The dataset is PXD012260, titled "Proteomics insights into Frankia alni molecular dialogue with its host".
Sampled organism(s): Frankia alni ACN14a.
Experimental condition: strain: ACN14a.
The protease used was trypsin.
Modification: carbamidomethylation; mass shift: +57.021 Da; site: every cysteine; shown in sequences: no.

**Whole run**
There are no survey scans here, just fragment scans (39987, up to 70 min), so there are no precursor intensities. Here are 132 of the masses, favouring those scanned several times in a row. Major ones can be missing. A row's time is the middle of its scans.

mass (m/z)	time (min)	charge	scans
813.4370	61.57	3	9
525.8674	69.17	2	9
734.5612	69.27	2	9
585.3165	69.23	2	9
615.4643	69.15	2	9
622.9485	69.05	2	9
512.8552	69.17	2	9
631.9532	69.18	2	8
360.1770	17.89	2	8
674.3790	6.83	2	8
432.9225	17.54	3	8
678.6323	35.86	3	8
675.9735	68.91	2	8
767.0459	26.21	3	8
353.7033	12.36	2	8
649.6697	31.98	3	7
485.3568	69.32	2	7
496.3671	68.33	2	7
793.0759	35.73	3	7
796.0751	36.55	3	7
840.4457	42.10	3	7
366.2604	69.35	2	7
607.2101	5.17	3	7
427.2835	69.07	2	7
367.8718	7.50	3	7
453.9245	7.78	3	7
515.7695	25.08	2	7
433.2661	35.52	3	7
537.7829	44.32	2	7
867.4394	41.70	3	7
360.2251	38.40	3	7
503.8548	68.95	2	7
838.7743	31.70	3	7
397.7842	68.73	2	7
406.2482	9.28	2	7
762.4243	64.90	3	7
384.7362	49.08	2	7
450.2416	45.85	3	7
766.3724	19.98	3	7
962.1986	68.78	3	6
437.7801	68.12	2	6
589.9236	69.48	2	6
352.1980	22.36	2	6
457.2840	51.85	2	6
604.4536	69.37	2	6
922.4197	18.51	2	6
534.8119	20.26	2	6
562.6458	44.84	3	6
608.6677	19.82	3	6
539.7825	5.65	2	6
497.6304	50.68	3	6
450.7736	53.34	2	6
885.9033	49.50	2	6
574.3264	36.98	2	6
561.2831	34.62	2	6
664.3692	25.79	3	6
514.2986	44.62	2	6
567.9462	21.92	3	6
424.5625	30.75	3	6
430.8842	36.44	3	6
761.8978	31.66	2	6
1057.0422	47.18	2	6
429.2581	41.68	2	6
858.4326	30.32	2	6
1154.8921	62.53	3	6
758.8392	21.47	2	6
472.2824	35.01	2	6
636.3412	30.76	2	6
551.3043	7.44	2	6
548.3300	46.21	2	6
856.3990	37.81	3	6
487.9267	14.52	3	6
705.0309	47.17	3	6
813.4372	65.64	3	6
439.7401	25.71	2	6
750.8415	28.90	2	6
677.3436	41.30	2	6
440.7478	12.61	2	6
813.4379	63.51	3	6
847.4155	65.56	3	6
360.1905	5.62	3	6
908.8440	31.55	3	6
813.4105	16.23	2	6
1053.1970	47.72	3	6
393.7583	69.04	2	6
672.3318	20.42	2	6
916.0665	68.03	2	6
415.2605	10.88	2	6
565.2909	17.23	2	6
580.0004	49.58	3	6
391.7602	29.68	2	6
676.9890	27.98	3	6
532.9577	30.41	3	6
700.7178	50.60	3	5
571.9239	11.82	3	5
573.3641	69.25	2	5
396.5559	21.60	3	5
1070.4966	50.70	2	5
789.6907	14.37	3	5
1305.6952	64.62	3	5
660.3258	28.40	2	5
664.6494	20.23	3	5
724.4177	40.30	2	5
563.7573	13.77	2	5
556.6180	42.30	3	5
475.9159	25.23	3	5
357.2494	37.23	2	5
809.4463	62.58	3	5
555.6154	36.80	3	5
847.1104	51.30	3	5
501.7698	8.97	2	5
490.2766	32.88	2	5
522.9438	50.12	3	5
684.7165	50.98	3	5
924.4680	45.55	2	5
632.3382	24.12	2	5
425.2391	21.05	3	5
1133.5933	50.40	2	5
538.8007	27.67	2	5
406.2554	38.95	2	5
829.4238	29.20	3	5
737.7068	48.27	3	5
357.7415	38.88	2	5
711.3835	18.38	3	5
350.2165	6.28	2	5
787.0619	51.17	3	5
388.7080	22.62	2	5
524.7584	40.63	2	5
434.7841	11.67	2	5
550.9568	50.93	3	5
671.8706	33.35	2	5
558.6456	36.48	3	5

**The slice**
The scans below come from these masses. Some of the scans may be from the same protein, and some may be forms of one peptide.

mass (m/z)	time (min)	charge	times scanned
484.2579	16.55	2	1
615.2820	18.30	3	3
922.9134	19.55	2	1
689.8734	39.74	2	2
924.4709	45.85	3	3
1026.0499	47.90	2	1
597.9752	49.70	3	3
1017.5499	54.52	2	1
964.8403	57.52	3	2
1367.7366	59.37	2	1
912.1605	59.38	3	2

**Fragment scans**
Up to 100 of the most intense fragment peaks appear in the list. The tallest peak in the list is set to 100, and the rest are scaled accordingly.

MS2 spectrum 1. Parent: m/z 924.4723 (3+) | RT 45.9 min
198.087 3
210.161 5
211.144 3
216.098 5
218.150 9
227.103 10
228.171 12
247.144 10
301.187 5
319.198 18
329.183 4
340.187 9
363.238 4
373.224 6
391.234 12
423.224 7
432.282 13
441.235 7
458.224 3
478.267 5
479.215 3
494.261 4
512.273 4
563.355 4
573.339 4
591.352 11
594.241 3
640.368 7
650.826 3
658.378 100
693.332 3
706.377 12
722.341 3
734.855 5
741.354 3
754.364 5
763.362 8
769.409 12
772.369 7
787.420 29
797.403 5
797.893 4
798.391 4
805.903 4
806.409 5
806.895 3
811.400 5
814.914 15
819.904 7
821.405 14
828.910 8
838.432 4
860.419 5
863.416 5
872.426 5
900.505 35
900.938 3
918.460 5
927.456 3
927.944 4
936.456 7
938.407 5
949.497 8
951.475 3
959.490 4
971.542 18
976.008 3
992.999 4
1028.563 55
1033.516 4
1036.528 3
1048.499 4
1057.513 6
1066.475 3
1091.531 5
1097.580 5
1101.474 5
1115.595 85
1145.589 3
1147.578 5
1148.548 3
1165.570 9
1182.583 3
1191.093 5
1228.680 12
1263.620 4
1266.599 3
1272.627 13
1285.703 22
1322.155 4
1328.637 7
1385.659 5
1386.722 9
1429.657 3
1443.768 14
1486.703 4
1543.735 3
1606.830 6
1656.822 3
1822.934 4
Assigned peaks: 658.38: y6 | 1115.60: y11 | 1028.56: y10 | 900.51: y8 | 787.42: y7 | 1285.70: y13 | 971.54: y9 | 319.20: y3 | 1443.77: y15 | 821.41: b7 | 432.28: y4 | 1272.63: y24 2+ | 706.38: b6 | 228.17: b2 | 1228.68: y12 | 391.23: b3 | 769.41: y7-H2O | 591.35: b5 | 227.10: int. EP | 1165.57: b10 | 218.15: y2 | 340.19: int. LEP | 763.36: b14-H2O 2+ | 949.50: b8 | 828.91: b15 2+ | 819.90: b15-H2O 2+ | 936.46: b18 2+ | 1328.64: b11 | 772.37: b14 2+ | 640.37: y6-H2O | 441.24: int. PELT | 1606.83: y16 | 1057.51: b20 2+ | 373.22: b3-H2O | 872.43: b16 2+ | 1147.58: y22 2+ | 1385.66: b12 | 216.10: int. GTG | 1097.58: y11-H2O | 301.19: y3-H2O | 734.86: b13-H2O 2+ | 918.46: precursor-H2O 3+ | 210.16: b2-H2O | 1191.09: y23 2+ | 863.42: b16-H2O 2+ | 478.27: b4 | 563.36: a5 | 1486.70: b13 | 1263.62: y24-H2O 2+ | 1033.52: y20 2+ | 927.94: b18-NH3 2+ | 1322.16: y25 2+ | 573.34: b5-H2O | 363.24: a3 | 329.18: int. GTGL | 512.27: int. PELTA | 993.00: b19 2+ | 1148.55: b10-NH3 | 1036.53: b9 | 693.33: b12 2+ | 211.14: b2-NH3 | 1656.82: b15 | 976.01: y19 2+ | 1182.58: y23-NH3 2+ | 1543.74: b14 | 900.94: b17 2+ | 927.46: b18-H2O 2+ | 198.09: int. GTG-H2O | 479.22: int. YSLD
Suggested sequence: KVYSLDDKSEYGTGLSGALEPELTAK
Certainty: 99%
From: Branched-chain amino acid ABC transporter (FRAAL0725, Q0RSR2)

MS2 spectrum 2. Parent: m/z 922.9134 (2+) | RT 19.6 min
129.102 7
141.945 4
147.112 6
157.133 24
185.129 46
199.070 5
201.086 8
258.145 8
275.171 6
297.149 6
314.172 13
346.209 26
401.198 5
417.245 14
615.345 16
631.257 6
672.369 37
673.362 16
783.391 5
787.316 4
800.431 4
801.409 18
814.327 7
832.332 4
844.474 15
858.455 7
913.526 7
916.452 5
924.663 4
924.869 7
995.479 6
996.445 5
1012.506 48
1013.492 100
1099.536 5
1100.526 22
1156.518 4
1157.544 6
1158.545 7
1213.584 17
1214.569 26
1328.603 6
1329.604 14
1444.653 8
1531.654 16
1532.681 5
Assigned peaks: 1013.49: y10 | 185.13: b2 | 672.37: y7 | 1214.57: y13 | 346.21: y3 | 157.13: a2 | 1100.53: y11 | 801.41: y8 | 615.35: y6 | 1531.65: y16 | 417.25: y4 | 1329.60: y14 | 314.17: b3 | 258.15: y2-NH3 | 201.09: int. AE | 129.10: y1-H2O | 814.33: b9-H2O | 1158.55: y12 M+1 | 1157.54: y12 | 147.11: y1 | 995.48: y10-H2O | 631.26: b6 | 275.17: y2 | 401.20: b4 | 783.39: y8-H2O | 832.33: b9
Suggested sequence: LAESDDGGSPDQ(deam)GPTAAQK
Certainty: 98%
From: Branched-chain amino acid ABC transporter (FRAAL0725, Q0RSR2)

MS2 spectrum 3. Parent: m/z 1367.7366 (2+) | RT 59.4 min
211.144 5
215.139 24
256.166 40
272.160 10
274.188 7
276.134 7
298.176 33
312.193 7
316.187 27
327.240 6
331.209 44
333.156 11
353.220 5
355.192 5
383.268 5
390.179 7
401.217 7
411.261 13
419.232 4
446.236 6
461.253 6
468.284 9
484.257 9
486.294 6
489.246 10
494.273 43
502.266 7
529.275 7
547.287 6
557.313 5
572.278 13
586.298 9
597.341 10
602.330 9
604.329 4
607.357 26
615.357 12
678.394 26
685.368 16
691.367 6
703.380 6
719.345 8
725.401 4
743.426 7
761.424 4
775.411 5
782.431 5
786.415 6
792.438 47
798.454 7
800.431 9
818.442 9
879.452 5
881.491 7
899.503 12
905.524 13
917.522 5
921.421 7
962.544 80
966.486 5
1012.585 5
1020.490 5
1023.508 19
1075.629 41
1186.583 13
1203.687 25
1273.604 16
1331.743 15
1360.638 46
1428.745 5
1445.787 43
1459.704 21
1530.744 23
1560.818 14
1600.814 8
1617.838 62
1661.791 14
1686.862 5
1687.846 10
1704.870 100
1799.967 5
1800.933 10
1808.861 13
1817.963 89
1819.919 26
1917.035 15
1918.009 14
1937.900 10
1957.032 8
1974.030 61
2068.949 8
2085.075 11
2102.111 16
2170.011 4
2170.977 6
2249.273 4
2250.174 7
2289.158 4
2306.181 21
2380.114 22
Assigned peaks: 1704.87: y16 | 1817.96: y17 | 962.54: y9 | 1617.84: y15 | 1974.03: y19 | 792.44: y7 | 331.21: y3 | 494.27: y4 | 1445.79: y13 | 1075.63: y10 | 298.18: b3-H2O | 316.19: b3 | 678.39: y6 | 607.36: y5 | 1203.69: y11 | 215.14: b2 | 2306.18: y22 | 2102.11: y20 | 1917.04: y18 | 1331.74: y12 | 1560.82: y14 | 905.52: y8 | 411.26: b4-H2O | 899.50: b9-H2O | 615.36: b6-H2O | 2085.08: y20-NH3 | 333.16: int. GFQ | 1687.85: y16-NH3 | 1800.93: y17-NH3 | 272.16: int. TIG | 468.28: b5-H2O | 800.43: b8-H2O | 818.44: b8 | 1957.03: y19-NH3 | 1600.81: y15-NH3 | 390.18: int. GFQG | 274.19: y2 | 276.13: int. FQ | 486.29: b5 | 1012.59: b10-H2O | 775.41: y7-NH3 | 1686.86: y16-H2O | 2289.16: y22-NH3 | 419.23: int. TIGF | 761.42: b7
Suggested sequence: TITIGFQGVLSGDNQQLGLNALYGVR
Certainty: 99%
From: Branched-chain amino acid ABC transporter (FRAAL0725, Q0RSR2)

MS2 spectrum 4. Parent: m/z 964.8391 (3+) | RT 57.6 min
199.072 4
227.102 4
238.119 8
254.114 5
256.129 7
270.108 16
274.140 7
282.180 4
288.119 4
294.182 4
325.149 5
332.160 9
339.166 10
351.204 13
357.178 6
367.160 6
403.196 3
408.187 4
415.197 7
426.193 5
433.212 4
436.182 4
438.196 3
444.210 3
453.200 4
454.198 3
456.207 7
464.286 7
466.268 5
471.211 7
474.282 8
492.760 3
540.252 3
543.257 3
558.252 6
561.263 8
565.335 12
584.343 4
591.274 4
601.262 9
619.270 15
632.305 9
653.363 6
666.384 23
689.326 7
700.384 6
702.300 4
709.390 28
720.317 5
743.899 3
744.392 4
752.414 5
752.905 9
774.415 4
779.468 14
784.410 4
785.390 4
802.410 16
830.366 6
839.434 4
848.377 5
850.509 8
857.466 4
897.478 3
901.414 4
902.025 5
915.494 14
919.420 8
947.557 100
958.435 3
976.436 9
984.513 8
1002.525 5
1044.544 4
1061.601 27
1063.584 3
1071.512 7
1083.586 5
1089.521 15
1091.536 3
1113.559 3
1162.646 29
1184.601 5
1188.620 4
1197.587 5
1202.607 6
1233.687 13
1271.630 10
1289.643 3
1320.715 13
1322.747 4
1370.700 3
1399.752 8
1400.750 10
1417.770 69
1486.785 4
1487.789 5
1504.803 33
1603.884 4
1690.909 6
Assigned peaks: 947.56: y9 | 1417.77: y14 | 1504.80: y15 | 1162.65: y11 | 709.39: y14 2+ | 1061.60: y10 | 666.38: y6 | 270.11: b3-H2O | 619.27: b6 | 1089.52: b11 | 779.47: y7 | 1320.72: y13 | 1233.69: y12 | 351.20: y3 | 565.34: y5 | 1400.75: y14-NH3 | 1271.63: b13-H2O | 752.91: y15 2+ | 976.44: b10 | 632.31: int. PAYTQA | 601.26: b6-H2O | 332.16: int. PAY | 474.28: y9 2+ | 850.51: y8 | 919.42: b9 | 238.12: int. PSA-H2O | 1399.75: y14-H2O | 256.13: int. PSA | 1071.51: b11-H2O | 464.29: y4 | 274.14: int. SVS | 456.21: b5 | 1690.91: y17 | 367.16: b4-H2O | 357.18: int. PSAT | 1202.61: b12 | 830.37: b8-H2O | 700.38: y14-H2O 2+ | 1487.79: y15-NH3 | 1184.60: b12-H2O | 720.32: b7 | 848.38: b8 | 282.18: int. PAL | 288.12: b3 | 433.21: int. PAYT | 1486.79: y15-H2O | 744.39: y15-NH3 2+ | 901.41: b9-H2O | 1603.88: y16 | 227.10: int. EP | 294.18: y2 | 591.27: a6 | 958.44: b10-H2O | 438.20: b5-H2O | 1289.64: b13 | 743.90: y15-H2O 2+ | 1370.70: b14-H2O
Suggested sequence: ASEPAYTQAGLLSVSPSATNPALTTLGFK
Certainty: 99%
From: Branched-chain amino acid ABC transporter (FRAAL0725, Q0RSR2)

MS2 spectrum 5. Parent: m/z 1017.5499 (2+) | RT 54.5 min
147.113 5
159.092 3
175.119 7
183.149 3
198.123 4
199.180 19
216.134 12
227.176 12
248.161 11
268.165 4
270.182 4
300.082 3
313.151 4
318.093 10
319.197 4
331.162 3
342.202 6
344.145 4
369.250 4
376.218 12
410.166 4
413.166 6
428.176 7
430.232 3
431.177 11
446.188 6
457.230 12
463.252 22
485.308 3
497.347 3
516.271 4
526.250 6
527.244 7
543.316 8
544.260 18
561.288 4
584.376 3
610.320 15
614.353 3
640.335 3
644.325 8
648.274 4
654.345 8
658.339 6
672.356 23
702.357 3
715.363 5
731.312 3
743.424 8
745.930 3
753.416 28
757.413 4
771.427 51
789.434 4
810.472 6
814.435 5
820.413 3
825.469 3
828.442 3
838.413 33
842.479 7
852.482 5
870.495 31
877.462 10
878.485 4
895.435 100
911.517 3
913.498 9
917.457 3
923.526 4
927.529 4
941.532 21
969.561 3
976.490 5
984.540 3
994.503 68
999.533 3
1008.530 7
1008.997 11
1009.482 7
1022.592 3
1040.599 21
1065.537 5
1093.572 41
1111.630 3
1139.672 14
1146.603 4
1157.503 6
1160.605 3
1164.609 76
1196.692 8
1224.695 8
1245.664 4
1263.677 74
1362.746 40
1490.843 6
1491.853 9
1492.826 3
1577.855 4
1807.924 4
Assigned peaks: 895.44: y9 | 1164.61: y12 | 1263.68: y13 | 994.50: y10 | 771.43: b7 | 1093.57: y11 | 1362.75: y14 | 838.41: y8 | 870.50: b8 | 753.42: b7-H2O | 672.36: b6 | 463.25: y5 | 1040.60: b10 | 941.53: b9 | 199.18: a2 | 544.26: b5 | 610.32: y6 | 1139.67: b11 | 376.22: y4 | 227.18: b2 | 457.23: b4 | 216.13: int. SK | 431.18: int. IDDS | 248.16: y2 | 318.09: int. DDS | 1491.85: y15 M+1 | 654.35: b6-H2O | 1196.69: b12 | 446.19: int. DDSK | 526.25: b5-H2O | 342.20: b3 | 1490.84: y15 | 852.48: b8-H2O | 147.11: y1 | 976.49: y10-H2O | 923.53: b9-H2O | 270.18: int. VVA | 344.15: int. IDD | 1245.66: y13-H2O | 369.25: int. VVAV | 789.43: y16 2+ | 313.15: int. DSK-H2O | 1146.60: y12-H2O | 198.12: int. SK-H2O | 319.20: y3 | 1807.92: y18 | 331.16: int. DSK | 430.23: int. DSKV | 1022.59: b10-H2O | 745.93: y15 2+ | 300.08: int. DDS-H2O
Suggested sequence: LIDDSKVVAVVGPMFSGATK
Certainty: 99%
From: Branched-chain amino acid ABC transporter (FRAAL0725, Q0RSR2)

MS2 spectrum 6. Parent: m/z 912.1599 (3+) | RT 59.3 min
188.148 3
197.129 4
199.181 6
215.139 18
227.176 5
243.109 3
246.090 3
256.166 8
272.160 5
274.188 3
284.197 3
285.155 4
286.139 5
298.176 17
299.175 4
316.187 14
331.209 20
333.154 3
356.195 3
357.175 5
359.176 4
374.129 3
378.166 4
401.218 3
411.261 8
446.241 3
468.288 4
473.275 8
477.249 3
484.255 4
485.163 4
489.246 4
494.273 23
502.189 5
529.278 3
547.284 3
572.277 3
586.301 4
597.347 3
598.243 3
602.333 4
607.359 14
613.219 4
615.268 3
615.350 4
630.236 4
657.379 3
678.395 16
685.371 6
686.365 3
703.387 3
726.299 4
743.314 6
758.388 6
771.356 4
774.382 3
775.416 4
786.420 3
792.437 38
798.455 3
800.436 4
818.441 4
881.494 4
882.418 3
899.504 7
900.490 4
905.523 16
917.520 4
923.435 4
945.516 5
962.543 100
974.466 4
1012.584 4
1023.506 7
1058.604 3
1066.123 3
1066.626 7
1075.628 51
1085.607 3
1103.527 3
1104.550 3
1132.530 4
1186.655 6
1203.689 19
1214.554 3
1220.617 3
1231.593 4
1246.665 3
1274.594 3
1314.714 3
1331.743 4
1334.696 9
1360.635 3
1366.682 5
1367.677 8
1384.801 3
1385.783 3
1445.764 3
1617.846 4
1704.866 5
The same neutral mass as scan 3, in a different charge state and at about the same time. Shared peaks include scan 3's y7, y8, y9, y10, y11, y12, y15 and y16.
Assigned peaks: 962.54: y9 | 1075.63: y10 | 792.44: y7 | 494.27: y4 | 331.21: y3 | 1203.69: y11 | 215.14: b2 | 298.18: b3-H2O | 905.52: y8 | 678.40: y6 | 316.19: b3 | 607.36: y5 | 411.26: b4-H2O | 899.50: b9-H2O | 1186.66: y11-NH3 | 272.16: int. TIG | 1704.87: y16 | 945.52: y9-NH3 | 775.42: y7-NH3 | 615.35: b6-H2O | 818.44: b8 | 900.49: b9-NH3 | 800.44: b8-H2O | 285.16: int. QGV | 484.26: int. NQQL | 1012.58: b10-H2O | 1331.74: y12 | 197.13: b2-H2O | 1617.85: y15 | 333.15: int. GFQ | 374.13: int. SGDN | 284.20: int. LGL | 274.19: y2 | 243.11: int. NQ | 1314.71: y12-NH3 | 356.20: int. GLNA | 1058.60: y10-NH3 | 446.24: int. IGFQ | 477.25: y4-NH3
Suggested sequence: TITIGFQGVLSGDNQQLGLNALYGVR
Certainty: 99%
From: Branched-chain amino acid ABC transporter (FRAAL0725, Q0RSR2)

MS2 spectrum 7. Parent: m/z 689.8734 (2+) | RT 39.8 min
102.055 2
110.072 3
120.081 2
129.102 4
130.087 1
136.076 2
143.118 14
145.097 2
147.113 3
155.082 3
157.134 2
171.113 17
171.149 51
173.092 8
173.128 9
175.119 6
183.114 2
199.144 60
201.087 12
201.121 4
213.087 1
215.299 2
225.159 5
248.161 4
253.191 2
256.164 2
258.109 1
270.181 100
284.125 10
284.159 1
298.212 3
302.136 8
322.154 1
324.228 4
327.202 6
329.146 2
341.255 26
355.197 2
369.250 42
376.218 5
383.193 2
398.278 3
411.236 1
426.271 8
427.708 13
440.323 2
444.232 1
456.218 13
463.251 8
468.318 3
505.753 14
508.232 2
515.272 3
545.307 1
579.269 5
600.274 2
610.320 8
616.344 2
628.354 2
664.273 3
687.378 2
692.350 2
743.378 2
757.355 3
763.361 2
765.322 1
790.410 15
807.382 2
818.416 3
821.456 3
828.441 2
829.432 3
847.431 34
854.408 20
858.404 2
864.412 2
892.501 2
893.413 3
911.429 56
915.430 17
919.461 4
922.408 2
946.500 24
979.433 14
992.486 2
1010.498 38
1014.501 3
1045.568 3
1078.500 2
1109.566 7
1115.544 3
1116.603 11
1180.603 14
Against scan 5, this peptide measures about 655.35 Da lighter. Shared peaks include scan 5's y1, y2, y4, y5 and y6.
Assigned peaks: 270.18: b3 | 199.14: b2 | 911.43: y9 | 171.15: a2 | 369.25: b4 | 1010.50: y10 | 847.43: y9-CH4SO | 341.26: a4 | 946.50: y10-CH4SO | 854.41: y8 | 171.11: int. VA | 790.41: y8-CH4SO | 143.12: int. VA-CO | 1180.60: y12 | 505.75: y10 2+ | 427.71: y8 2+ | 456.22: y9 2+ | 1116.60: y12-CH4SO | 463.25: y5 | 610.32: y6 | 173.09: int. AT | 1109.57: y11 | 327.20: int. AVVG | 376.22: y4 | 129.10: y1-H2O | 248.16: y2 | 1045.57: y11-CH4SO | 147.11: y1 | 893.41: y9-H2O | 468.32: b5 | 155.08: int. GP | 757.36: y7 | 992.49: y10-H2O | 145.10: int. AT-CO | 120.08: imm. F | 256.16: int. VVG | 440.32: a5 | 130.09: y1-NH3
Suggested sequence: VVAVVGPM(ox)FSGATK
Certainty: 99%
From: Branched-chain amino acid ABC transporter (FRAAL0725, Q0RSR2)
Probable co-eluting peptide: AETVGDDIAWM(ox)R [z=2] - 175.12: y1 | 201.09: b2 | 302.14: b3 | 322.15: y2 | 508.23: y3 | 579.27: y4 | 692.35: y5 | 807.38: y6 | 922.41: y7 | 979.43: y8 | 1078.50: y9

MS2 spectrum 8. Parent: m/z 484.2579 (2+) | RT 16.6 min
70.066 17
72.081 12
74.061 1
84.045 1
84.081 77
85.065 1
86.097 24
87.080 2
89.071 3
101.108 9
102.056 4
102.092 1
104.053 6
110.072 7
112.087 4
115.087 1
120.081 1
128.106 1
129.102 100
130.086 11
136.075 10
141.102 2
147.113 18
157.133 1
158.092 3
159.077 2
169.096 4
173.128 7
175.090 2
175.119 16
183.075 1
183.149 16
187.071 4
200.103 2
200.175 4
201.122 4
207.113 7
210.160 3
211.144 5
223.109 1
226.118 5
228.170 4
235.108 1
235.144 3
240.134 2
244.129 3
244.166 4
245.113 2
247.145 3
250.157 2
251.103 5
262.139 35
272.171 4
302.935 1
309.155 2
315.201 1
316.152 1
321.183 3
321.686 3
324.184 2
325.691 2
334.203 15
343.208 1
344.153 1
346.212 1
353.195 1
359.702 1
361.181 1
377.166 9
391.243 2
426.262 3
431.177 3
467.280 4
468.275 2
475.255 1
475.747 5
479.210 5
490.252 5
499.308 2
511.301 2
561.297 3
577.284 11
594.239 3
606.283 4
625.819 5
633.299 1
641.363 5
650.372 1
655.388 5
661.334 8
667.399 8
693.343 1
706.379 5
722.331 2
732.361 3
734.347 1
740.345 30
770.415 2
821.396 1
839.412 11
Relative to scan 1, the neutral mass is about 1803.89 Da lighter. The peaks in common include that scan's b2, b6 and b7.
Assigned peaks: 129.10: y1-H2O | 84.08: imm. K-NH3 | 262.14: y2 | 740.35: y6 | 86.10: imm. L/I | 147.11: y1 | 72.08: imm. V | 839.41: y7 | 130.09: y1-NH3 | 577.28: y5 | 136.08: imm. Y | 377.17: y3 | 101.11: a1 | 475.75: precursor-NH3 2+ | 490.25: y4 | 211.14: b2-NH3 | 479.21: int. YSLD | 706.38: b6 | 228.17: b2 | 200.18: a2 | 244.13: y2-H2O | 210.16: b2-H2O | 431.18: int. SLDD | 722.33: y6-H2O | 245.11: y2-NH3 | 316.15: int. SLD | 821.40: b7 | 475.26: precursor-H2O 2+
Suggested sequence: KVYSLDDK
Certainty: 99%
From: Branched-chain amino acid ABC transporter (FRAAL0725, Q0RSR2)

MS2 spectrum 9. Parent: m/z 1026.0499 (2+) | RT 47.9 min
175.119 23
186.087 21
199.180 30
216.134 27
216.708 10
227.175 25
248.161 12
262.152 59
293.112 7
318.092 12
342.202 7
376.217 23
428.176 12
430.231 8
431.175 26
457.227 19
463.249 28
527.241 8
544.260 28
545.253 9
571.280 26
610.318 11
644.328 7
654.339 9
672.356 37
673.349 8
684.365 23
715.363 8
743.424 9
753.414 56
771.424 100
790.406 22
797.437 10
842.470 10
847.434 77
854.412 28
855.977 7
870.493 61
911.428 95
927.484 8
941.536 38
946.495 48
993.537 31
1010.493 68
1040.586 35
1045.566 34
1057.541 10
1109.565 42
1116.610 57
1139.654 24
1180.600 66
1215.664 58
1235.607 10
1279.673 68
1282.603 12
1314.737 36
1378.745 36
Assigned peaks: 771.42: b7 | 911.43: y9 | 847.43: y9-CH4SO | 1010.49: y10 | 1279.67: y13 | 1180.60: y12 | 870.49: b8 | 1215.66: y13-CH4SO | 1116.61: y12-CH4SO | 753.41: b7-H2O | 946.50: y10-CH4SO | 1109.57: y11 | 941.54: b9 | 672.36: b6 | 1314.74: y14-CH4SO | 1378.75: y14 | 1040.59: b10 | 1045.57: y11-CH4SO | 199.18: a2 | 463.25: y5 | 854.41: y8 | 544.26: b5 | 216.13: int. SK | 431.18: int. IDDS | 227.18: b2 | 1139.65: b11 | 376.22: y4 | 790.41: y8-CH4SO | 457.23: b4 | 318.09: int. DDS | 248.16: y2 | 610.32: y6 | 797.44: y16 2+ | 743.42: a7 | 654.34: b6-H2O | 430.23: int. DSKV | 342.20: b3
Suggested sequence: LIDDSKVVAVVGPM(ox)FSGATK selected as M+1
Certainty: 98%
From: Branched-chain amino acid ABC transporter (FRAAL0725, Q0RSR2)

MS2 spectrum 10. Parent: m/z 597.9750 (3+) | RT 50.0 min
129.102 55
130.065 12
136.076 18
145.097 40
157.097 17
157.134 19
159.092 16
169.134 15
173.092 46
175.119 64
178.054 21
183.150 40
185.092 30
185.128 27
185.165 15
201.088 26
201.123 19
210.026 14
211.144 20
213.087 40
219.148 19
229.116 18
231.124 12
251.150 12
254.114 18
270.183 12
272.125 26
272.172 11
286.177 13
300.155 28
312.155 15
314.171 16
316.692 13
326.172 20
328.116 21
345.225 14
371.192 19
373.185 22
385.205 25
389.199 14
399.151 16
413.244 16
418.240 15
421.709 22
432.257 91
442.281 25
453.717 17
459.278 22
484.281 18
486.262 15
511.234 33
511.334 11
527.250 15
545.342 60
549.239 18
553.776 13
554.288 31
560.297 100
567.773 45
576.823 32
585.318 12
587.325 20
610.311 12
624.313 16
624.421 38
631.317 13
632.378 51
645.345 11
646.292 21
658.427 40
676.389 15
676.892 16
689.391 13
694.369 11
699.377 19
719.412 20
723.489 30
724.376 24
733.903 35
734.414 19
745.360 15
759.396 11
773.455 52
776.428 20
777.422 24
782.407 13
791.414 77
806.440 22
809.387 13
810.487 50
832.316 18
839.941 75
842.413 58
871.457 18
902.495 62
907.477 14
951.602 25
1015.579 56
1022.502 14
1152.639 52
Assigned peaks: 129.10: y1-H2O | 632.38: y5 | 173.09: b2 | 145.10: a2 | 806.44: y7 | 719.41: y6 | 699.38: b7 | 745.36: y14-NH3 2+ | 486.26: b5 | 907.48: y8 | 1022.50: y9 | 286.18: b3 | 316.69: y5 2+ | 585.32: b6
Suggested sequence: TAIAEVNADTSSPFQLK
Certainty: 90%
From: Branched-chain amino acid ABC transporter (FRAAL0725, Q0RSR2)
Probable co-eluting peptide: LPDDAKHLEDLISVAR [z=3] - 175.12: y1 | 211.14: b2 | 326.17: b3 | 345.23: y3 | 432.26: y4 | 545.34: y5 | 658.43: y6 | 773.46: y7 | 902.50: y8 | 1015.58: y9 | 1152.64: y10

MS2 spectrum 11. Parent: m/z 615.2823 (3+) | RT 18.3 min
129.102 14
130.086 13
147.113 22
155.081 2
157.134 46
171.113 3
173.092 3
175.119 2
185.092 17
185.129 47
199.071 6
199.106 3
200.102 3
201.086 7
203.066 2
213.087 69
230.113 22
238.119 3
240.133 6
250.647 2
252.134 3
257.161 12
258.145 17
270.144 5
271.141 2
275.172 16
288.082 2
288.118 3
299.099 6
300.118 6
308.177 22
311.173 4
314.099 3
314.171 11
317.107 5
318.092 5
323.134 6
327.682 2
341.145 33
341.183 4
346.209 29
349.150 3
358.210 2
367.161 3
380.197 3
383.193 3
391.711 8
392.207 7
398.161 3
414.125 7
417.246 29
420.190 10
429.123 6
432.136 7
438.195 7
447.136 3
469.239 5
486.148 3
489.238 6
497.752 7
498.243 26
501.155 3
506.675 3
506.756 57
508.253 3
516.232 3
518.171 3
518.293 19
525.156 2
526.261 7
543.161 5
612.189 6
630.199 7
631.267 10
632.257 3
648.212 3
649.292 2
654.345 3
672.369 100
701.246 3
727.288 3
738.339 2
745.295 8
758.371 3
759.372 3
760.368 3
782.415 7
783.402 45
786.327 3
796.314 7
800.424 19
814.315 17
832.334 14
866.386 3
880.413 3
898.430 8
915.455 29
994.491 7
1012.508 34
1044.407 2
Compared with scan 2, the neutral mass is about 0.99 Da lighter. Shared peaks include scan 2's b2, b3, b9, y1, y2, y3, y4 and y7. Moved by the same mass: that scan's y8 to 800.42, y10 to 1012.51.
Assigned peaks: 672.37: y7 | 213.09: int. PD | 506.76: y10 2+ | 185.13: b2 | 157.13: a2 | 783.40: y8-NH3 | 1012.51: y10 | 341.15: int. PDQ | 346.21: y3 | 915.46: y9 | 417.25: y4 | 498.24: y10-NH3 2+ | 147.11: y1 | 308.18: y6 2+ | 800.42: y8 | 518.29: y5 | 814.32: b9-H2O | 185.09: int. SP | 258.15: y2-NH3 | 275.17: y2 | 832.33: b9 | 129.10: y1-H2O | 130.09: y1-NH3 | 257.16: y2-H2O | 314.17: b3 | 745.30: b8 | 391.71: y8-H2O 2+ | 898.43: y9-NH3 | 201.09: int. AE | 392.21: y8-NH3 2+ | 994.49: y10-H2O | 782.42: y8-H2O | 497.75: y10-H2O 2+ | 300.12: int. SPD | 469.24: int. PTAAQ | 270.14: int. PTA | 318.09: int. SDD | 341.18: int. PTAA | 171.11: int. PT-CO | 727.29: b8-H2O | 447.14: int. ESDD | 288.12: int. AES | 200.10: int. AQ | 516.23: b5 | 199.11: int. PT | 383.19: b4-H2O | 173.09: int. TA | 252.13: int. PTA-H2O | 203.07: int. SD | 250.65: y5-H2O 2+ | 1044.41: b11 | 271.14: int. AAQ | 288.08: int. DDG | 155.08: int. GP | 327.68: y7-H2O 2+
Suggested sequence: LAESDDGGSPDQGPTAAQK
Certainty: 99%
From: Branched-chain amino acid ABC transporter (FRAAL0725, Q0RSR2)

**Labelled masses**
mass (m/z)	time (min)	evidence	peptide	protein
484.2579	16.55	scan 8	KVYSLDDK	Branched-chain amino acid ABC transporter (Q0RSR2)
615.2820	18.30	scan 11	LAESDDGGSPDQGPTAAQK	Branched-chain amino acid ABC transporter (Q0RSR2)
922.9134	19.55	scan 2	LAESDDGGSPDQ(deam)GPTAAQK	Branched-chain amino acid ABC transporter (Q0RSR2)
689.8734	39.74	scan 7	VVAVVGPM(ox)FSGATK	Branched-chain amino acid ABC transporter (Q0RSR2)
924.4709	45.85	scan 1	KVYSLDDKSEYGTGLSGALEPELTAK	Branched-chain amino acid ABC transporter (Q0RSR2)
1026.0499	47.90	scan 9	LIDDSKVVAVVGPM(ox)FSGATK selected as M+1	Branched-chain amino acid ABC transporter (Q0RSR2)
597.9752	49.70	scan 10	TAIAEVNADTSSPFQLK	Branched-chain amino acid ABC transporter (Q0RSR2)
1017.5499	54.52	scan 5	LIDDSKVVAVVGPMFSGATK	Branched-chain amino acid ABC transporter (Q0RSR2)
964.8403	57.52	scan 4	ASEPAYTQAGLLSVSPSATNPALTTLGFK	Branched-chain amino acid ABC transporter (Q0RSR2)
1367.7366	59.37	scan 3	TITIGFQGVLSGDNQQLGLNALYGVR	Branched-chain amino acid ABC transporter (Q0RSR2)
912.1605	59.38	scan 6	TITIGFQGVLSGDNQQLGLNALYGVR	Branched-chain amino acid ABC transporter (Q0RSR2)

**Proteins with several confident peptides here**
- Scans 1, 2, 3, 4, 5, 6, 7, 8, 9, 10 and 11: 8 peptides of Branched-chain amino acid ABC transporter (FRAAL0725, Q0RSR2). These scans cover residues 21-131 and 159-184 of its 374 residues.